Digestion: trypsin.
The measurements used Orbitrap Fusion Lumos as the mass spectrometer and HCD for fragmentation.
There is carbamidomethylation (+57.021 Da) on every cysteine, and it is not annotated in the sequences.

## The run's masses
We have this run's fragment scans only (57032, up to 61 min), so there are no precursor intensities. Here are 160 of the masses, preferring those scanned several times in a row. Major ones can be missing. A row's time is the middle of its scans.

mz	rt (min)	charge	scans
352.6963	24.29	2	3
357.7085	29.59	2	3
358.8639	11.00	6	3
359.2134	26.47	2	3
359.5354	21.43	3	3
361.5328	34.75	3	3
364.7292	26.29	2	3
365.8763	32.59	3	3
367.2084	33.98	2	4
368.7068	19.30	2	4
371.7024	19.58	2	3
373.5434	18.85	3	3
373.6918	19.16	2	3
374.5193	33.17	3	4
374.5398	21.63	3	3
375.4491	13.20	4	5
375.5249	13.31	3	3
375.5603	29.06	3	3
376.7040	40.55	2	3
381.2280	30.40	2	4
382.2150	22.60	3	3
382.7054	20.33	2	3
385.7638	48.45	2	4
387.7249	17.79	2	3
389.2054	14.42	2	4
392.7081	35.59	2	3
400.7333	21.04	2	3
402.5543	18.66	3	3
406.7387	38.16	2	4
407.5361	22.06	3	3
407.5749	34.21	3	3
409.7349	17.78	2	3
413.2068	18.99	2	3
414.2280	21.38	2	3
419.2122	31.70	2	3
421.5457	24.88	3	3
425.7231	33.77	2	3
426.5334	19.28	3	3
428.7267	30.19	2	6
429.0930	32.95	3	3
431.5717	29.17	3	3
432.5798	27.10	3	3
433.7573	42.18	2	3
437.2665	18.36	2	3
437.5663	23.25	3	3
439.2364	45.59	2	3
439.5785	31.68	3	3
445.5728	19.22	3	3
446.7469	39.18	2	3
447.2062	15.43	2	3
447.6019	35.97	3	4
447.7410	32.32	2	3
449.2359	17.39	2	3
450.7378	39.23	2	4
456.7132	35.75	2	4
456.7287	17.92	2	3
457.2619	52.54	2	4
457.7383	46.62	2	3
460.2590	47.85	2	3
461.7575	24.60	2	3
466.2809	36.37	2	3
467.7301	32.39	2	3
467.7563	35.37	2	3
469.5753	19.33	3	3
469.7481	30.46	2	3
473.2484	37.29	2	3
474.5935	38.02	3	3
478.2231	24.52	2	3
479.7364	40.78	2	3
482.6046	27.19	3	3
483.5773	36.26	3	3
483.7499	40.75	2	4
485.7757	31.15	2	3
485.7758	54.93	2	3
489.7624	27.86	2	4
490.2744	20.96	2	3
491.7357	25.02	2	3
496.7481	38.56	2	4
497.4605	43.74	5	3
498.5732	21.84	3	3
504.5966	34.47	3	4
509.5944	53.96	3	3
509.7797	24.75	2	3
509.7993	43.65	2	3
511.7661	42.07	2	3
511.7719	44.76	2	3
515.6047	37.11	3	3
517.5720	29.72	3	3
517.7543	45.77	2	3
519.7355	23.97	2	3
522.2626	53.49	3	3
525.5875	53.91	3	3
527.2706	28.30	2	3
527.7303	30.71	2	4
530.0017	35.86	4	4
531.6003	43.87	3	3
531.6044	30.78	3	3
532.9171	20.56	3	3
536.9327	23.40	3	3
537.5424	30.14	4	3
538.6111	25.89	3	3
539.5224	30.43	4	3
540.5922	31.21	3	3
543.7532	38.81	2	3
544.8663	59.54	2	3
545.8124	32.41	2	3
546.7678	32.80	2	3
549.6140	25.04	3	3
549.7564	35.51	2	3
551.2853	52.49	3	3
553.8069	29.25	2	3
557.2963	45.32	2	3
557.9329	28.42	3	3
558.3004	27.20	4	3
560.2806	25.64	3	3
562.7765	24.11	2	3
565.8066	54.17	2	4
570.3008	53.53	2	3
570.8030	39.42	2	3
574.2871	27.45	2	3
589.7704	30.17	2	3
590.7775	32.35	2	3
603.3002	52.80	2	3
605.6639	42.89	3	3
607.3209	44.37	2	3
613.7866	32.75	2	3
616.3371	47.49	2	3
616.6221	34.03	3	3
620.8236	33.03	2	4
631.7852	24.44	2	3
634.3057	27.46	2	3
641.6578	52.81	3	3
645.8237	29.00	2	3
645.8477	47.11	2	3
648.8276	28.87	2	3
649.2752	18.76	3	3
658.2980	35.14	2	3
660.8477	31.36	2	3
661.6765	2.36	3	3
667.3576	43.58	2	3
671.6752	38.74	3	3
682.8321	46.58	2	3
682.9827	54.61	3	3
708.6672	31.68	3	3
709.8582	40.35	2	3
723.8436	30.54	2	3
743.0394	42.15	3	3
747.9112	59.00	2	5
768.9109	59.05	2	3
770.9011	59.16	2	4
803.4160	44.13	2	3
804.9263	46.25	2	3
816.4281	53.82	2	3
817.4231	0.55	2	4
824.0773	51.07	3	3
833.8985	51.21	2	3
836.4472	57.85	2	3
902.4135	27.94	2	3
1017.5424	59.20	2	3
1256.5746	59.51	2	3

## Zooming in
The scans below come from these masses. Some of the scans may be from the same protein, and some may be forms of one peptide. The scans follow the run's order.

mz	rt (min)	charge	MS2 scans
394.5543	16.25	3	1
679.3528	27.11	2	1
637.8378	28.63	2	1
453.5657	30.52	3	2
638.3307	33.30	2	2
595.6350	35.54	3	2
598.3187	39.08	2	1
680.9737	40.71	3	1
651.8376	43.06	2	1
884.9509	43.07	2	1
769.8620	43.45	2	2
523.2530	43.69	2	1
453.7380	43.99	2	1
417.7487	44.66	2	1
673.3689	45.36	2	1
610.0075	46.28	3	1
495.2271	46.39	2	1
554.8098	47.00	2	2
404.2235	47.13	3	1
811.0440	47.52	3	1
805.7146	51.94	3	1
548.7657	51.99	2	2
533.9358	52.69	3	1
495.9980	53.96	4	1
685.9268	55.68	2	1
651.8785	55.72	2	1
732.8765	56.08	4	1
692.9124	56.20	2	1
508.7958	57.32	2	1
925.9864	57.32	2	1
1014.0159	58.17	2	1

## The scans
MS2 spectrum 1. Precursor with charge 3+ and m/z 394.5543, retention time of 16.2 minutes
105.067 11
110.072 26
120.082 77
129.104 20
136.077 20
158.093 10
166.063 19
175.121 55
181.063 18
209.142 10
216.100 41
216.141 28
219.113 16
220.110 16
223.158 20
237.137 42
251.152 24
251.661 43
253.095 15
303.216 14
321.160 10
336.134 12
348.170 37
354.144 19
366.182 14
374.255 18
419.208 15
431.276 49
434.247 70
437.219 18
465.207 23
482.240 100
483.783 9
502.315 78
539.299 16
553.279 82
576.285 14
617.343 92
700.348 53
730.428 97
Candidate sequences:
* SQVHLDAGAKR (confident, 99%)
Fragment ions: 175.121 y(1)+, 303.216 y(2)+, 374.255 y(3)+, 431.276 y(4)+, 216.141 y(4)++, 502.315 y(5)+, 251.661 y(5)++, 617.343 y(6)+, 730.428 y(7)+, 434.247 y(8)++, 483.783 y(9)++, 216.100 b(2)+, 158.093 y(1)-NH3+, 539.299 y(10)-NH3++, 209.142 VH-CO internal, 223.158 HL-CO internal, 237.137 VH internal, 251.152 HL internal, 366.182 HLD internal, 437.219 HLDA internal, 110.072 imm H

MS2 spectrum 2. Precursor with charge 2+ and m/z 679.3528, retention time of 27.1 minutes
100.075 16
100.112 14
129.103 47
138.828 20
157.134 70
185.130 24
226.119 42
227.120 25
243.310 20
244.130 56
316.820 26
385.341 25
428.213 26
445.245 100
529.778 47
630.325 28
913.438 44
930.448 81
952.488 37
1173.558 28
Candidate sequences:
* AIDKWNANPNSK (probable, 90%)
Fragment ions: 445.245 y(4)+, 630.325 y(6)+, 930.448 y(8)+, 529.778 y(9)++, 1173.558 y(10)+, 185.130 b(2)+, 129.103 y(1)-H2O+, 428.213 y(4)-NH3+, 913.438 y(8)-NH3+, 157.134 a(2)+, 244.130 DK internal

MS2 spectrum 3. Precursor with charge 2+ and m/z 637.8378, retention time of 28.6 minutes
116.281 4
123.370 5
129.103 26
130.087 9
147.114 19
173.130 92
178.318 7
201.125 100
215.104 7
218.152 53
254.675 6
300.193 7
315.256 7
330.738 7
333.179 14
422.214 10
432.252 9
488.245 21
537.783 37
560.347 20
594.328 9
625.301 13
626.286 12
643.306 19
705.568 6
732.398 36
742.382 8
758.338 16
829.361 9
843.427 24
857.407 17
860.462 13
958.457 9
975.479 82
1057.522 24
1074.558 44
Candidate sequences:
* SLVDQGDKVDAK (confident, 99%)
Fragment ions: 147.114 y(1)+, 218.152 y(2)+, 333.179 y(3)+, 432.252 y(4)+, 560.347 y(5)+, 732.398 y(7)+, 860.462 y(8)+, 975.479 y(9)+, 488.245 y(9)++, 1074.558 y(10)+, 537.783 y(10)++, 594.328 y(11)++, 201.125 b(2)+, 300.193 b(3)+, 843.427 b(8)+, 422.214 b(8)++, 1057.522 b(10)+, 129.103 y(1)-H2O+, 130.087 y(1)-NH3+, 958.457 y(9)-NH3+, 173.130 a(2)+, 215.104 VD internal

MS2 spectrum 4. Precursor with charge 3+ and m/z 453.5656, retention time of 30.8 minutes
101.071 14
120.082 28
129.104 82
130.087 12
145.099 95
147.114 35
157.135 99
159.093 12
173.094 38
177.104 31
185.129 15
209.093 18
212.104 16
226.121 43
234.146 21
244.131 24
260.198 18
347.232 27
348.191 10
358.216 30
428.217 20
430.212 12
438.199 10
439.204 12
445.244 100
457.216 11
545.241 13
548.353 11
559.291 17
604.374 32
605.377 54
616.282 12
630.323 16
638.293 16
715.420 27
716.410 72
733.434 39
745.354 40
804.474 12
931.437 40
Against scan 2, this peptide measures about 0.98 Da heavier. Shared peaks include that scan's b(2)+, y(4)+ and y(6)+. Shifted by that mass: scan 2's y(8)+ to 931.437.
Candidate sequences:
* AIDKWN(+0.98)ANPNSK (confident, 99%)
Fragment ions: 147.114 y(1)+, 234.146 y(2)+, 348.191 y(3)+, 445.244 y(4)+, 559.291 y(5)+, 630.323 y(6)+, 745.354 y(7)+, 931.437 y(8)+, 185.129 b(2)+, 129.104 y(1)-H2O+, 130.087 y(1)-NH3+, 428.217 y(4)-NH3+, 457.216 y(8)-H2O++, 157.135 a(2)+, 430.212 DKW internal, 545.241 DKWN(+0.98) internal, 159.093 imm W

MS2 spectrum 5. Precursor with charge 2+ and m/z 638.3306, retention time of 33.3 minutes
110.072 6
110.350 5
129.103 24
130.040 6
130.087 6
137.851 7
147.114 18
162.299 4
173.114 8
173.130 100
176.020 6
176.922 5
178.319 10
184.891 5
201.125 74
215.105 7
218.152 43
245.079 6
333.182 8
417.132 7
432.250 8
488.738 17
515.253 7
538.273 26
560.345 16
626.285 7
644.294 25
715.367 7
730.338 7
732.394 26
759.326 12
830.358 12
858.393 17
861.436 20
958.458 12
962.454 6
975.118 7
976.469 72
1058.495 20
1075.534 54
Relative to scan 3, this peptide measures about 0.99 Da heavier. The peaks in common include that scan's b(2)+, y(1)+, y(2)+, y(3)+, y(4)+, y(5)+ and y(7)+. Shifted by that mass, divided by the ion's charge: that scan's b(10)+ to 1058.495, y(8)+ to 861.436, y(9)+ to 976.469, y(9)++ to 488.738, y(10)+ to 1075.534.
Candidate sequences:
* SLVDQ(+0.98)GDKVDAK (confident, 99%)
Fragment ions: 147.114 y(1)+, 218.152 y(2)+, 333.182 y(3)+, 432.250 y(4)+, 560.345 y(5)+, 732.394 y(7)+, 861.436 y(8)+, 976.469 y(9)+, 488.738 y(9)++, 1075.534 y(10)+, 538.273 y(10)++, 201.125 b(2)+, 1058.495 b(10)+, 129.103 y(1)-H2O+, 130.087 y(1)-NH3+, 715.367 y(7)-NH3+, 958.458 y(9)-H2O+, 173.130 a(2)+, 215.105 VD internal, 245.079 DQ(+0.98) internal, 417.132 DQ(+0.98)GD internal

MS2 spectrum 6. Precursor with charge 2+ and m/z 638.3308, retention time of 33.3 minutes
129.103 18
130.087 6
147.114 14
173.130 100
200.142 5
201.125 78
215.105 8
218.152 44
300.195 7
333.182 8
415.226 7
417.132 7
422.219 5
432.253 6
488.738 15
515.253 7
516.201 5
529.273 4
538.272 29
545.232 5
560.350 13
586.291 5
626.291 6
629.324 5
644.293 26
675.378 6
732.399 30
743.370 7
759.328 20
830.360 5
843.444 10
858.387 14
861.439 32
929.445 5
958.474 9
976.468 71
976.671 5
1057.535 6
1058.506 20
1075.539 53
Same precursor as scan 5 and at about the same time. Shared peaks include scan 5's y(4)+, y(5)+, y(7)+, y(8)+, y(9)+, y(9)++, y(10)+ and y(10)++.
Candidate sequences:
* SLVDQ(+0.98)GDKVDAK (confident, 99%)
Fragment ions: 147.114 y(1)+, 218.152 y(2)+, 333.182 y(3)+, 432.253 y(4)+, 560.350 y(5)+, 675.378 y(6)+, 732.399 y(7)+, 861.439 y(8)+, 976.468 y(9)+, 488.738 y(9)++, 1075.539 y(10)+, 538.272 y(10)++, 201.125 b(2)+, 300.195 b(3)+, 415.226 b(4)+, 1058.506 b(10)+, 129.103 y(1)-H2O+, 130.087 y(1)-NH3+, 200.142 y(2)-H2O+, 422.219 y(8)-H2O++, 1057.535 y(10)-H2O+, 529.273 y(10)-H2O++, 173.130 a(2)+, 629.324 precursor-H2O++, 215.105 VD internal, 417.132 DQ(+0.98)GD internal

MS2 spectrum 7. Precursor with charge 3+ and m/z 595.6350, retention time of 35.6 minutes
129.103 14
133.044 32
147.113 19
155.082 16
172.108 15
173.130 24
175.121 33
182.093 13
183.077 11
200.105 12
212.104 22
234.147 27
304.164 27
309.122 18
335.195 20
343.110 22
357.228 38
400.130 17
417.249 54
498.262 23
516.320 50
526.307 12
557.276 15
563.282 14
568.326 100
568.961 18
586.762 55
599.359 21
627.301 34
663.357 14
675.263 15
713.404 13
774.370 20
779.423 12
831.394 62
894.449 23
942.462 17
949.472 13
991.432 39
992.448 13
Candidate sequences:
* SLRPNPNDNNM(+15.99)VIER (confident, 99%)
Fragment ions: 175.121 y(1)+, 304.164 y(2)+, 417.249 y(3)+, 516.320 y(4)+, 663.357 y(5)+, 357.228 b(3)+, 568.326 b(5)+, 779.423 b(7)+, 894.449 b(8)+, 599.359 y(5)-CH4SO+, 713.404 y(6)-CH4SO+, 173.130 a(2)+

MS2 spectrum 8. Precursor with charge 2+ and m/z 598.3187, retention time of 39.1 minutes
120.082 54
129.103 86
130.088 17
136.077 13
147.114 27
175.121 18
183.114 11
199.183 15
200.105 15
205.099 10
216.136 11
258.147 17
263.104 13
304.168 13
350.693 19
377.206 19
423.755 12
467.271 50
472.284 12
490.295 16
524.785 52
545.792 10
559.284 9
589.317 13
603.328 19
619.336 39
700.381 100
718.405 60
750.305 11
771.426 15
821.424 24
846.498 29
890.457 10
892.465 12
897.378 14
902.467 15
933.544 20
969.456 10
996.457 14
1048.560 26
Candidate sequences:
* FN(+0.98)SKVELTEK (confident, 99%)
Fragment ions: 147.114 y(1)+, 377.206 y(3)+, 490.295 y(4)+, 619.336 y(5)+, 718.405 y(6)+, 846.498 y(7)+, 423.755 y(7)++, 933.544 y(8)+, 467.271 y(8)++, 1048.560 y(9)+, 524.785 y(9)++, 263.104 b(2)+, 129.103 y(1)-H2O+, 130.088 y(1)-NH3+, 258.147 y(2)-H2O+, 472.284 y(4)-H2O+, 902.467 b(8)-H2O+, 589.317 precursor-H2O++, 216.136 SK internal, 120.082 imm F

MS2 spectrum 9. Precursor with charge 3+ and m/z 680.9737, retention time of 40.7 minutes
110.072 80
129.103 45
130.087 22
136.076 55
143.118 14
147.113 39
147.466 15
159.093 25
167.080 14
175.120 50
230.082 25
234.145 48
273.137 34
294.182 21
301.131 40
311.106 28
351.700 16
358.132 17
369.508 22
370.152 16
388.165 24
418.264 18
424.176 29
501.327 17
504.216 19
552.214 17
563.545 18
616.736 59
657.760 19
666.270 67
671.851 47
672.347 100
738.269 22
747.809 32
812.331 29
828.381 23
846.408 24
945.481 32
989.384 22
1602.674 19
Candidate sequences:
* HYYNCHNNEVYEAISK (confident, 99%)
Fragment ions: 147.113 y(1)+, 234.145 y(2)+, 418.264 y(4)+, 301.131 b(2)+, 738.269 b(5)+, 989.384 b(7)+, 552.214 b(8)++, 616.736 b(9)++, 666.270 b(10)++, 747.809 b(11)++, 812.331 b(12)++, 129.103 y(1)-H2O+, 130.087 y(1)-NH3+, 657.760 b(10)-NH3++, 273.137 a(2)+, 110.072 imm H, 136.076 imm Y

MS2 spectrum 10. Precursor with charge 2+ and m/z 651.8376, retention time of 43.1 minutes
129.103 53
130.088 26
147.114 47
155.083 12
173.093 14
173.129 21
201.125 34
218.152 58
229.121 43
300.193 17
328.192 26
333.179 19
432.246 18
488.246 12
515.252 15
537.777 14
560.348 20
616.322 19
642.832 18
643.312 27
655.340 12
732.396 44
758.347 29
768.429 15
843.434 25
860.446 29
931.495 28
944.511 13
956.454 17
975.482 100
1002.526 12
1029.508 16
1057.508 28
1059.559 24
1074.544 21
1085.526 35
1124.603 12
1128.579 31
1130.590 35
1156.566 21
Against scan 3, the neutral mass is about 28.00 Da heavier. Recurring here: that scan's y(4)+, y(5)+, y(7)+, y(8)+, y(9)+, y(9)++, y(10)+ and y(10)++. Shifted by that mass: that scan's b(2)+ to 229.121, b(3)+ to 328.192, b(10)+ to 1085.526.
Candidate sequences:
* (+27.99)-SLVDQGDKVDAK (probable, 85%)
Fragment ions: 147.114 y(1)+, 218.152 y(2)+, 333.179 y(3)+, 432.246 y(4)+, 560.348 y(5)+, 732.396 y(7)+, 860.446 y(8)+, 975.482 y(9)+, 488.246 y(9)++, 1074.544 y(10)+, 537.777 y(10)++, 229.121 b(2)+, 328.192 b(3)+, 1085.526 b(10)+, 1156.566 b(11)+, 129.103 y(1)-H2O+, 130.088 y(1)-NH3+, 843.434 y(8)-NH3+, 1057.508 y(10)-NH3+, 201.125 a(2)+, 300.193 a(3)+, 642.832 precursor-H2O++, 643.312 precursor-NH3++

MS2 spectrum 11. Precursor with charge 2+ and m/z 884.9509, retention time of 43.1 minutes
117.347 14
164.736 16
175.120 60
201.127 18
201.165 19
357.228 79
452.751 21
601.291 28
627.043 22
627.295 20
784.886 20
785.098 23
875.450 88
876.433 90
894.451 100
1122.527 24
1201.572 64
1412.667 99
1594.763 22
Relative to scan 7, the neutral mass is about 16.00 Da lighter. Recurring here: scan 7's b(3)+, b(8)+ and y(1)+.
Candidate sequences:
* SLRPNPNDNNMVIER (confident, 99%)
Fragment ions: 175.120 y(1)+, 875.450 y(7)+, 1201.572 y(10)+, 601.291 y(10)++, 1412.667 y(12)+, 784.886 y(13)++, 201.127 b(2)+, 357.228 b(3)+, 894.451 b(8)+, 1122.527 b(10)+, 627.295 b(11)++, 1594.763 b(14)+, 876.433 precursor-NH3++

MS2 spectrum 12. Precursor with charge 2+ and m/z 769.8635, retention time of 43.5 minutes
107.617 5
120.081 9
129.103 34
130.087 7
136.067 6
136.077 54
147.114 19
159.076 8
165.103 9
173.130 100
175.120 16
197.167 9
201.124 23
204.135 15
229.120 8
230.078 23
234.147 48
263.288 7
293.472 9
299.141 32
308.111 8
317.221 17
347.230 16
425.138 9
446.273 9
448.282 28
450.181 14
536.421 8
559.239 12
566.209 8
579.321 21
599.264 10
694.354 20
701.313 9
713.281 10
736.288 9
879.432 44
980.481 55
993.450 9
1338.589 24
Candidate sequences:
* SIDNETGQN(+0.98)MTISK (probable, 95%)
Fragment ions: 147.114 y(1)+, 234.147 y(2)+, 347.230 y(3)+, 448.282 y(4)+, 579.321 y(5)+, 694.354 y(6)+, 879.432 y(8)+, 980.481 y(9)+, 1338.589 y(12)+, 201.124 b(2)+, 559.239 b(5)+, 129.103 y(1)-H2O+, 130.087 y(1)-NH3+, 173.130 a(2)+, 159.076 TG internal, 229.120 ID internal, 230.078 DN internal

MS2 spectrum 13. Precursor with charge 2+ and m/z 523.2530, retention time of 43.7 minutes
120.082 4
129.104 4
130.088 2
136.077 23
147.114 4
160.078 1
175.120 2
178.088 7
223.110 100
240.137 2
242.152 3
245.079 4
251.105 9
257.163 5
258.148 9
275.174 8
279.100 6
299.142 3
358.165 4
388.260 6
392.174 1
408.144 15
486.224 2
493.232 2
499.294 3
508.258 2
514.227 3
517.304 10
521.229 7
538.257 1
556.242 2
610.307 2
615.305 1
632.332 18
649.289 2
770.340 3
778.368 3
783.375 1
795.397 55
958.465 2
Candidate sequences:
* SYYDELQK (confident, 99%)
Fragment ions: 147.114 y(1)+, 275.174 y(2)+, 388.260 y(3)+, 517.304 y(4)+, 632.332 y(5)+, 795.397 y(6)+, 958.465 y(7)+, 251.105 b(2)+, 129.104 y(1)-H2O+, 130.088 y(1)-NH3+, 257.163 y(2)-H2O+, 258.148 y(2)-NH3+, 499.294 y(4)-H2O+, 615.305 y(5)-NH3+, 778.368 y(6)-NH3+, 223.110 a(2)+, 242.152 LQ internal, 245.079 DE internal, 279.100 YD internal, 358.165 DEL internal, 408.144 YDE internal, 486.224 DELQ internal, 521.229 YDEL internal, 136.077 imm Y

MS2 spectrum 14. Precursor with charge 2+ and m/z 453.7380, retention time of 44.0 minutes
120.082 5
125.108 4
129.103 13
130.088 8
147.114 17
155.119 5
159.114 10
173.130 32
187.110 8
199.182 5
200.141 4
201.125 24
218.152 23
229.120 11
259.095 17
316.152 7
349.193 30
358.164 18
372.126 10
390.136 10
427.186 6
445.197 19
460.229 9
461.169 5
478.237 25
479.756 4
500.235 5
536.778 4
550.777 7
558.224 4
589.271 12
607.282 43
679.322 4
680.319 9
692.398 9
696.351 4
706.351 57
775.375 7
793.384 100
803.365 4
Candidate sequences:
* LSVEEMAK (confident, 99%)
Fragment ions: 147.114 y(1)+, 218.152 y(2)+, 349.193 y(3)+, 478.237 y(4)+, 607.282 y(5)+, 706.351 y(6)+, 793.384 y(7)+, 201.125 b(2)+, 129.103 y(1)-H2O+, 130.088 y(1)-NH3+, 200.141 y(2)-H2O+, 460.229 y(4)-H2O+, 589.271 y(5)-H2O+, 775.375 y(7)-H2O+, 173.130 a(2)+, 159.114 SV-CO internal, 187.110 SV internal, 229.120 VE internal, 259.095 EE internal, 316.152 SVE internal, 358.164 VEE internal, 372.126 EEM-H2O internal, 390.136 EEM internal, 445.197 SVEE internal

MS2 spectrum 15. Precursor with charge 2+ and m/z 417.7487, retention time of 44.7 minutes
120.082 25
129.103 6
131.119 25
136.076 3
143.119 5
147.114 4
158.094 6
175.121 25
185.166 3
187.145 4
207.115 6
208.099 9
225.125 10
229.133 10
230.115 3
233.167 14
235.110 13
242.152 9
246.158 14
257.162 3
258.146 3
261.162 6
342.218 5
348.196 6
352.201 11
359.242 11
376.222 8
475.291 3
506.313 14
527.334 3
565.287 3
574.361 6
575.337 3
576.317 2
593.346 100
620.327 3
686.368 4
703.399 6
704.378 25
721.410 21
Candidate sequences:
* LQSFIAR (confident, 99%)
Fragment ions: 175.121 y(1)+, 246.158 y(2)+, 359.242 y(3)+, 506.313 y(4)+, 593.346 y(5)+, 721.410 y(6)+, 242.152 b(2)+, 158.094 y(1)-NH3+, 229.133 y(2)-NH3+, 342.218 y(3)-NH3+, 575.337 y(5)-H2O+, 576.317 y(5)-NH3+, 703.399 y(6)-H2O+, 704.378 y(6)-NH3+, 352.201 y(6)-H2O++, 225.125 b(2)-NH3+, 207.115 SF-CO internal, 233.167 FI-CO internal, 235.110 SF internal, 261.162 FI internal, 348.196 SFI internal, 120.082 imm F

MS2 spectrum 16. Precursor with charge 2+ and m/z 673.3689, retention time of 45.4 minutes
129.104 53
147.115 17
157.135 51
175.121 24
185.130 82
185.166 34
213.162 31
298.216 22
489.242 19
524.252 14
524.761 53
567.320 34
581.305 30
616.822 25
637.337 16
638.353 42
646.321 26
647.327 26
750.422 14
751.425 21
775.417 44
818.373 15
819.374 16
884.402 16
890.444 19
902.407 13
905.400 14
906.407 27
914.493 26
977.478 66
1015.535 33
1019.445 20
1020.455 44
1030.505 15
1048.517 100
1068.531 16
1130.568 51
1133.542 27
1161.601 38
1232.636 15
Candidate sequences:
* IAIASDHAGYSLK (confident, 99%)
Fragment ions: 147.115 y(1)+, 567.320 y(5)+, 638.353 y(6)+, 775.417 y(7)+, 890.444 y(8)+, 977.478 y(9)+, 489.242 y(9)++, 1048.517 y(10)+, 524.761 y(10)++, 1161.601 y(11)+, 581.305 y(11)++, 1232.636 y(12)+, 616.822 y(12)++, 185.130 b(2)+, 298.216 b(3)+, 129.104 y(1)-H2O+, 1030.505 y(10)-H2O+, 157.135 a(2)+

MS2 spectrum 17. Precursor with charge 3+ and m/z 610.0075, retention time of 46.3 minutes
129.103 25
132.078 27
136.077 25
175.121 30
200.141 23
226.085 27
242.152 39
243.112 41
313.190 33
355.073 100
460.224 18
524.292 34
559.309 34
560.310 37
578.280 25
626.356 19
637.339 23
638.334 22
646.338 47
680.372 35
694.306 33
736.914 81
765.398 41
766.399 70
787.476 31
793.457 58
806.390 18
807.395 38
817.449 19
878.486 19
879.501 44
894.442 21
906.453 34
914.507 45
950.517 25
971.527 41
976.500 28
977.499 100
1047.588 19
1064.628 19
Candidate sequences:
* NQILNSENKLQ(+0.98)ELRK (likely, 80%)
Fragment ions: 787.476 y(6)+, 680.372 y(11)++, 736.914 y(12)++, 793.457 y(13)++, 243.112 b(2)+, 129.103 y(1)-H2O+, 200.141 y(3)-NH3++, 226.085 b(2)-NH3+, 914.507 precursor++

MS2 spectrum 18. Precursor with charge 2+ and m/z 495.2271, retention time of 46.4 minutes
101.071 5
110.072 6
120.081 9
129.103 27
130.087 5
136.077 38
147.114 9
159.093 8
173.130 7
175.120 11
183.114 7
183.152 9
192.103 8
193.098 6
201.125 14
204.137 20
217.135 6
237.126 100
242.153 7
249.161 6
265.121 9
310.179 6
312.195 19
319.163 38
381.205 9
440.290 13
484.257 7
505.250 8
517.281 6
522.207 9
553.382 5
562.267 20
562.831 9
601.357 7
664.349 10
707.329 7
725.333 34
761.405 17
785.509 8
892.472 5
Candidate sequences:
* TYYGWN(+0.98)GK (confident, 99%)
Fragment ions: 147.114 y(1)+, 204.137 y(2)+, 319.163 y(3)+, 505.250 y(4)+, 562.267 y(5)+, 725.333 y(6)+, 265.121 b(2)+, 129.103 y(1)-H2O+, 130.087 y(1)-NH3+, 237.126 a(2)+, 522.207 YGWN(+0.98) internal, 136.077 imm Y, 159.093 imm W

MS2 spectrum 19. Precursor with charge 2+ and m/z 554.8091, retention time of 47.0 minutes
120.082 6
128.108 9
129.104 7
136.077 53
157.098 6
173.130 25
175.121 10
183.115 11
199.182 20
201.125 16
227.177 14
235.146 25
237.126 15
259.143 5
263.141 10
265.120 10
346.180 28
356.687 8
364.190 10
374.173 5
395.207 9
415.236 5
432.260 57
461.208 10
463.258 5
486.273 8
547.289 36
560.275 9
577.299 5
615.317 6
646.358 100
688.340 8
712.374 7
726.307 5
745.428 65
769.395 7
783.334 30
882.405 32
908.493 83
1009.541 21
Candidate sequences:
* VTYVVDGVTR (confident, 99%)
Fragment ions: 175.121 y(1)+, 432.260 y(4)+, 547.289 y(5)+, 646.358 y(6)+, 745.428 y(7)+, 908.493 y(8)+, 1009.541 y(9)+, 201.125 b(2)+, 364.190 b(3)+, 463.258 b(4)+, 259.143 y(2)-NH3+, 415.236 y(4)-NH3+, 183.115 b(2)-H2O+, 346.180 b(3)-H2O+, 173.130 a(2)+, 129.104 GV-CO internal, 157.098 GV internal, 235.146 YV-CO internal, 237.126 TY-CO internal, 263.141 YV internal, 265.120 TY internal, 136.077 imm Y

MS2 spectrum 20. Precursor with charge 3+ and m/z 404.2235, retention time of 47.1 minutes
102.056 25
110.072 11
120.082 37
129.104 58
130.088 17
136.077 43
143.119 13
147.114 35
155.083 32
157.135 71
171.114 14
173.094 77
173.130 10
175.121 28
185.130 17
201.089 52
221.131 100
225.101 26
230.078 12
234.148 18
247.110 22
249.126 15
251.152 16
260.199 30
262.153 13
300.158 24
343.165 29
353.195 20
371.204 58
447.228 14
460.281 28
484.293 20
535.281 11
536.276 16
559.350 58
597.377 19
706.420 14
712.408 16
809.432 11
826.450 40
Candidate sequences:
* AEAINDLIHSK (confident, 99%)
Fragment ions: 147.114 y(1)+, 234.148 y(2)+, 371.204 y(3)+, 484.293 y(4)+, 597.377 y(5)+, 712.408 y(6)+, 826.450 y(7)+, 201.089 b(2)+, 129.104 y(1)-H2O+, 130.088 y(1)-NH3+, 353.195 y(3)-H2O+, 173.094 a(2)+, 343.165 IND internal, 102.056 imm E, 110.072 imm H

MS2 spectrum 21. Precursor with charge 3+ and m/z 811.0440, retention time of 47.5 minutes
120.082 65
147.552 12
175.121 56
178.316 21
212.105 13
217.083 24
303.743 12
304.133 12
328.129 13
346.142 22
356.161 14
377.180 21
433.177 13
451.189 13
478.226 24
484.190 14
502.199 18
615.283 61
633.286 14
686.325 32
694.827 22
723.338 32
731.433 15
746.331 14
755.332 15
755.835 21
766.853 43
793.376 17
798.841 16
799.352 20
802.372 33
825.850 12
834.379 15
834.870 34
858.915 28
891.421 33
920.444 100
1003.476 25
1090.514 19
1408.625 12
Candidate sequences:
* ESFSSIIASGPNSSM(+15.99)PHAHTSDR (confident, 99%)
Fragment ions: 175.121 y(1)+, 377.180 y(3)+, 478.226 y(4)+, 615.283 y(5)+, 686.325 y(6)+, 920.444 y(8)+, 755.332 y(14)++, 798.841 y(15)++, 834.379 y(16)++, 217.083 b(2)+, 451.189 b(4)+, 1003.476 y(9)-CH4SO+, 1090.514 y(10)-CH4SO+, 723.338 y(14)-CH4SO++, 746.331 y(14)-H2O++, 766.853 y(15)-CH4SO++, 802.372 y(16)-CH4SO++, 825.850 y(16)-NH3++, 346.142 b(3)-H2O+, 433.177 b(4)-H2O+, 633.286 b(6)-H2O+, 212.105 PN internal, 356.161 SGPN internal, 120.082 imm F, 755.835 y(14)++ isotope

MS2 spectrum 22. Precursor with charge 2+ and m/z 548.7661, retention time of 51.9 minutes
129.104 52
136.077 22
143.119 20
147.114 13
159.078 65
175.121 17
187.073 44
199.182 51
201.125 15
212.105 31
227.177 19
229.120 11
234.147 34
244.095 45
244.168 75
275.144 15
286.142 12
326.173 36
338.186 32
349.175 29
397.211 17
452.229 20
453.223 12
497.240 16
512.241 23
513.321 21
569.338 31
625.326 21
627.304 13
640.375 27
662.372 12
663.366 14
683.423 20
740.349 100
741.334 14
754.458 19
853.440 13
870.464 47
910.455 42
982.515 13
Candidate sequences:
* DAGIDLYDSK (confident, 99%)
Fragment ions: 147.114 y(1)+, 234.147 y(2)+, 349.175 y(3)+, 512.241 y(4)+, 625.326 y(5)+, 740.349 y(6)+, 853.440 y(7)+, 910.455 y(8)+, 187.073 b(2)+, 244.095 b(3)+, 129.104 y(1)-H2O+, 159.078 a(2)+, 286.142 GID internal, 136.077 imm Y

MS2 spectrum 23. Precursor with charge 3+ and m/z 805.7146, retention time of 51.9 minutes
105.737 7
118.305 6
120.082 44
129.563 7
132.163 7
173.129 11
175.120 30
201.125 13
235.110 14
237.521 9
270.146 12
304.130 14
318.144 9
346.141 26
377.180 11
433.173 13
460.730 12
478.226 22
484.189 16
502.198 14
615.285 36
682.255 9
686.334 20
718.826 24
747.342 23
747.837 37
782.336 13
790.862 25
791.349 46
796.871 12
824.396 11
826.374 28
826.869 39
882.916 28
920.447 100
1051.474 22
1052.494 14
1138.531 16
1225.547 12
Compared with scan 21, this peptide measures about 15.99 Da lighter. The peaks in common include scan 21's y(1)+, y(3)+, y(4)+, y(5)+, y(6)+ and y(8)+. Moved by the same mass, divided by the ion's charge: that scan's y(14)++ to 747.342, y(15)++ to 790.862, y(16)++ to 826.374.
Candidate sequences:
* ESFSSIIASGPNSSMPHAHTSDR (confident, 99%)
Fragment ions: 175.120 y(1)+, 377.180 y(3)+, 478.226 y(4)+, 615.285 y(5)+, 686.334 y(6)+, 920.447 y(8)+, 460.730 y(8)++, 1051.474 y(9)+, 1138.531 y(10)+, 1225.547 y(11)+, 718.826 y(13)++, 747.342 y(14)++, 790.862 y(15)++, 826.374 y(16)++, 882.916 y(17)++, 782.336 y(15)-NH3++, 346.141 b(3)-H2O+, 433.173 b(4)-H2O+, 173.129 SI-CO internal, 201.125 SI internal, 235.110 SF internal, 120.082 imm F, 747.837 y(14)++ isotope, 826.869 y(16)++ isotope

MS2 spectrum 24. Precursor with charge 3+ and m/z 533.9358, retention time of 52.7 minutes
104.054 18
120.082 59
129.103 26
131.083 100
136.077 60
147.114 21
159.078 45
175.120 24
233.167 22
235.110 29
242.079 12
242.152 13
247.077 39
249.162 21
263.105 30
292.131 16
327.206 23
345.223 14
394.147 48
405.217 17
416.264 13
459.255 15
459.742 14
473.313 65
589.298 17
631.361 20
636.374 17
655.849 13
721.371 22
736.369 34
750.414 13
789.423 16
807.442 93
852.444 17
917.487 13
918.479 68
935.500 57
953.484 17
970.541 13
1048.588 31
Candidate sequences:
* SAMDFIQGNYPTKK (confident, 99%)
Fragment ions: 147.114 y(1)+, 473.313 y(4)+, 636.374 y(5)+, 750.414 y(6)+, 807.442 y(7)+, 935.500 y(8)+, 1048.588 y(9)+, 655.849 y(11)++, 721.371 y(12)++, 159.078 b(2)+, 129.103 y(1)-H2O+, 789.423 y(7)-H2O+, 917.487 y(8)-H2O+, 918.479 y(8)-NH3+, 459.255 y(8)-H2O++, 459.742 y(8)-NH3++, 131.083 a(2)+, 235.110 DF-CO internal, 242.152 IQ internal, 247.077 MD internal, 263.105 DF internal, 327.206 PTK internal, 394.147 MDF internal, 104.054 imm M, 120.082 imm F, 136.077 imm Y

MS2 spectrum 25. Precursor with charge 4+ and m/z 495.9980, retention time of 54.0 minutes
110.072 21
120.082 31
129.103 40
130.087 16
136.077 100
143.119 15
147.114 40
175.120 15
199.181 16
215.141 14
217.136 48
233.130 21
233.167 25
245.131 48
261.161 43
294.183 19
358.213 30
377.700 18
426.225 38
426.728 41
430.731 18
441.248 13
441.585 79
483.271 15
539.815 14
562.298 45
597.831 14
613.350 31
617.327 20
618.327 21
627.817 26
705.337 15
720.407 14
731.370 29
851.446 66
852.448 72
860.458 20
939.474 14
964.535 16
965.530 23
Candidate sequences:
* AQNDANLMALAHHYHFK (probable, 90%)
Fragment ions: 147.114 y(1)+, 294.183 y(2)+, 731.370 y(5)+, 939.474 y(7)+, 562.298 y(9)++, 627.817 y(10)++, 129.103 y(1)-H2O+, 130.087 y(1)-NH3+, 110.072 imm H, 120.082 imm F, 136.077 imm Y

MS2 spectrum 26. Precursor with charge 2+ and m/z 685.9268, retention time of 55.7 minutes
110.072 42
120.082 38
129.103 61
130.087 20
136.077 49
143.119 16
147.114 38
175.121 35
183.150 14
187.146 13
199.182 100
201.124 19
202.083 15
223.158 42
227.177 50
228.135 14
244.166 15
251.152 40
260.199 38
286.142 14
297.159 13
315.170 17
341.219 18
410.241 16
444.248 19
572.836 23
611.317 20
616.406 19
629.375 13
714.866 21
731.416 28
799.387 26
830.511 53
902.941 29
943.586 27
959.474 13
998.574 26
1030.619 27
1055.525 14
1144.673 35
Candidate sequences:
* LLNSIVDKVELK (probable, 90%)
Fragment ions: 147.114 y(1)+, 260.199 y(2)+, 616.406 y(5)+, 830.511 y(7)+, 943.586 y(8)+, 1030.619 y(9)+, 1144.673 y(10)+, 572.836 y(10)++, 629.375 y(11)++, 227.177 b(2)+, 341.219 b(3)+, 129.103 y(1)-H2O+, 130.087 y(1)-NH3+, 410.241 b(4)-H2O+, 199.182 a(2)+, 201.124 SI internal, 202.083 NS internal, 228.135 LN internal, 297.159 LNS-H2O internal, 315.170 LNS internal

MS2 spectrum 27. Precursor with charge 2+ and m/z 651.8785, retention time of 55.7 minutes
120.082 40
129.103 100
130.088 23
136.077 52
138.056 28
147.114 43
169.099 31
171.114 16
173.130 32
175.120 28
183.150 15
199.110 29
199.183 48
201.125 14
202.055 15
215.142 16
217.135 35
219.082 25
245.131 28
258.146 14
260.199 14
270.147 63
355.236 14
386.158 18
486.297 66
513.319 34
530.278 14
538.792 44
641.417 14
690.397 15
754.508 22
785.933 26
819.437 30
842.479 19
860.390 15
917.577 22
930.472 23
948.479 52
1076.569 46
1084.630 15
Candidate sequences:
* LIKEELMDALK (confident, 99%)
Fragment ions: 147.114 y(1)+, 260.199 y(2)+, 690.397 y(6)+, 819.437 y(7)+, 948.479 y(8)+, 1076.569 y(9)+, 538.792 y(9)++, 129.103 y(1)-H2O+, 130.088 y(1)-NH3+, 930.472 y(8)-H2O+, 530.278 y(9)-NH3++, 199.183 a(2)+

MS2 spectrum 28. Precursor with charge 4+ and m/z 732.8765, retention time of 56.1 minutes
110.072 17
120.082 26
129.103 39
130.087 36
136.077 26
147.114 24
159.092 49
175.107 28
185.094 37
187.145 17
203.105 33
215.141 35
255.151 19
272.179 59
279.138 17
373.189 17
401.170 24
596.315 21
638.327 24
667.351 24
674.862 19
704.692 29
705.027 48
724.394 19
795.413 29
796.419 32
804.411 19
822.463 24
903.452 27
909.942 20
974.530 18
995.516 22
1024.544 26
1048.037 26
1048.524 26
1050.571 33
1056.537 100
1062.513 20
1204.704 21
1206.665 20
Candidate sequences:
* TTESVWIPTARPDALIN(+0.98)GSNHASSQFK (likely, 75%)
Fragment ions: 147.114 y(1)+, 596.315 y(5)+, 667.351 y(6)+, 804.411 y(7)+, 1062.513 y(10)+, 1056.537 y(20)++, 704.692 y(20)+++, 203.105 b(2)+, 129.103 y(1)-H2O+, 130.087 y(1)-NH3+, 1048.037 y(20)-NH3++, 185.094 b(2)-H2O+, 401.170 b(4)-H2O+, 175.107 a(2)+, 373.189 SVW internal, 110.072 imm H, 120.082 imm F, 159.092 imm W, 705.027 y(20)+++ isotope

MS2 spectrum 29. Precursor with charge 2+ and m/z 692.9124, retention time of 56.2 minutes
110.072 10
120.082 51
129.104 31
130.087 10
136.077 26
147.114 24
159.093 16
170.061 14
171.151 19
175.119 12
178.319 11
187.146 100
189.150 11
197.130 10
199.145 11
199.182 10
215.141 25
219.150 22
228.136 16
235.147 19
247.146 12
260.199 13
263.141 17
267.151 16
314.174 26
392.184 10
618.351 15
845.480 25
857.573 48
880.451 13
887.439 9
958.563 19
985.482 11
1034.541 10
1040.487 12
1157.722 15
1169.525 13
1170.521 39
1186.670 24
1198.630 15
Candidate sequences:
* VVDLINIKDDLK (confident, 99%)
Fragment ions: 147.114 y(1)+, 260.199 y(2)+, 618.351 y(5)+, 845.480 y(7)+, 958.563 y(8)+, 1186.670 y(10)+, 199.145 b(2)+, 314.174 b(3)+, 129.104 y(1)-H2O+, 130.087 y(1)-NH3+, 171.151 a(2)+

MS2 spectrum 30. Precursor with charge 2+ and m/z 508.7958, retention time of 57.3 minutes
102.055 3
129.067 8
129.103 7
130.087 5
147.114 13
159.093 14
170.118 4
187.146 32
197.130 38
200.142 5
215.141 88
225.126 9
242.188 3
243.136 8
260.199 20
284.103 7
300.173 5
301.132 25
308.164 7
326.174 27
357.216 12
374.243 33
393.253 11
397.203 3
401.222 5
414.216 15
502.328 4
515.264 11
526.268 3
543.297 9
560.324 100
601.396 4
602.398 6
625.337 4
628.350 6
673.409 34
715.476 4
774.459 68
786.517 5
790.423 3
Candidate sequences:
* EITLWNLK (confident, 99%)
Fragment ions: 147.114 y(1)+, 260.199 y(2)+, 374.243 y(3)+, 560.324 y(4)+, 673.409 y(5)+, 774.459 y(6)+, 243.136 b(2)+, 129.103 y(1)-H2O+, 130.087 y(1)-NH3+, 242.188 y(2)-H2O+, 357.216 y(3)-NH3+, 543.297 y(4)-NH3+, 225.126 b(2)-H2O+, 326.174 b(3)-H2O+, 625.337 b(5)-H2O+, 102.055 a(1)+, 215.141 a(2)+, 300.173 LW internal, 301.132 WN internal, 401.222 TLW internal, 414.216 LWN internal, 515.264 TLWN internal, 159.093 imm W

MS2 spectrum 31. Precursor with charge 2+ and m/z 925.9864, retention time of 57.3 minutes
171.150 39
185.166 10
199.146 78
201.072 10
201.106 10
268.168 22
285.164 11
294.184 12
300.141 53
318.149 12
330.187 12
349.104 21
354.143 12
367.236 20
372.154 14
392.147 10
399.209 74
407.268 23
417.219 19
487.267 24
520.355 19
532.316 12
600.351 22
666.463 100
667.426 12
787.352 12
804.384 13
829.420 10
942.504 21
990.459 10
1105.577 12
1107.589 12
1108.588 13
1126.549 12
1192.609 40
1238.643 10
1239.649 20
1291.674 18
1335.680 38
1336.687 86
Candidate sequences:
* VVMSVPMTNFNVNAVTK (probable, 90%)
Fragment ions: 532.316 y(5)+, 1107.589 y(10)+, 1238.643 y(11)+, 1335.680 y(12)+, 199.146 b(2)+, 330.187 b(3)+, 417.219 b(4)+, 399.209 b(4)-H2O+, 171.150 a(2)+, 300.141 VMS-H2O internal, 318.149 VMS internal, 1108.588 y(10)+ isotope

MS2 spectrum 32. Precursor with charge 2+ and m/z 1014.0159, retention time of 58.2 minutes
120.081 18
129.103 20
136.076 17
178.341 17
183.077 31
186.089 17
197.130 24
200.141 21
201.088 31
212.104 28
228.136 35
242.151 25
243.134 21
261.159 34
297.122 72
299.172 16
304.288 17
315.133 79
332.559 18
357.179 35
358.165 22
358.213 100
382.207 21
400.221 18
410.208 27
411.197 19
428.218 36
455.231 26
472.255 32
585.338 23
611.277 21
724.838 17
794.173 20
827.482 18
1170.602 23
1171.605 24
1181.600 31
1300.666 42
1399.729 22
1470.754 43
Candidate sequences:
* EANLEAVEDLDLELNPNK picked at isotope +1 (probable, 90%)
Fragment ions: 261.159 y(2)+, 358.213 y(3)+, 472.255 y(4)+, 585.338 y(5)+, 827.482 y(7)+, 1170.602 y(10)+, 201.088 b(2)+, 315.133 b(3)+, 428.218 b(4)+, 129.103 y(1)-H2O+, 455.231 y(4)-NH3+, 183.077 b(2)-H2O+, 297.122 b(3)-H2O+, 410.208 b(4)-H2O+, 411.197 b(4)-NH3+, 611.277 b(6)-NH3+, 400.221 a(4)+, 186.089 AN internal, 200.141 NL-CO internal, 212.104 NP internal, 228.136 NL internal, 243.134 LE internal, 299.172 ANL internal, 357.179 NLE internal, 358.165 EDL internal, 1171.605 y(10)+ isotope

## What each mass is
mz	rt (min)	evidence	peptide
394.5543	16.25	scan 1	SQVHLDAGAKR
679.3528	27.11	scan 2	AIDKWNANPNSK
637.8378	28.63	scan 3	SLVDQGDKVDAK
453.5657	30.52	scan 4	AIDKWN(+0.98)ANPNSK
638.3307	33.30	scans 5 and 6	SLVDQ(+0.98)GDKVDAK
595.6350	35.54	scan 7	SLRPNPNDNNM(+15.99)VIER
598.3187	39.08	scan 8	FN(+0.98)SKVELTEK
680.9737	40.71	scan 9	HYYNCHNNEVYEAISK
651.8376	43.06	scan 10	(+27.99)-SLVDQGDKVDAK
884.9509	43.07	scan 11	SLRPNPNDNNMVIER
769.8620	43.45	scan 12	SIDNETGQN(+0.98)MTISK
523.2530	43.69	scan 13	SYYDELQK
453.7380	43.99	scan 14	LSVEEMAK
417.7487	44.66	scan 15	LQSFIAR
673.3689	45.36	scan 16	IAIASDHAGYSLK
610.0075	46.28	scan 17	NQILNSENKLQ(+0.98)ELRK (uncertain)
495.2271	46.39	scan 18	TYYGWN(+0.98)GK
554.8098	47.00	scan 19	VTYVVDGVTR
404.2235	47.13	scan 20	AEAINDLIHSK
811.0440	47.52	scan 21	ESFSSIIASGPNSSM(+15.99)PHAHTSDR
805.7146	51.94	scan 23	ESFSSIIASGPNSSMPHAHTSDR
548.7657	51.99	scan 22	DAGIDLYDSK
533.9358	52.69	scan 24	SAMDFIQGNYPTKK
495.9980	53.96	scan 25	AQNDANLMALAHHYHFK
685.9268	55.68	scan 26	LLNSIVDKVELK
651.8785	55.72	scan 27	LIKEELMDALK
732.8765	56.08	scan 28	TTESVWIPTARPDALIN(+0.98)GSNHASSQFK (uncertain)
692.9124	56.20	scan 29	VVDLINIKDDLK
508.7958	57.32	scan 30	EITLWNLK
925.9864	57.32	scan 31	VVMSVPMTNFNVNAVTK
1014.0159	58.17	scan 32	EANLEAVEDLDLELNPNK picked at isotope +1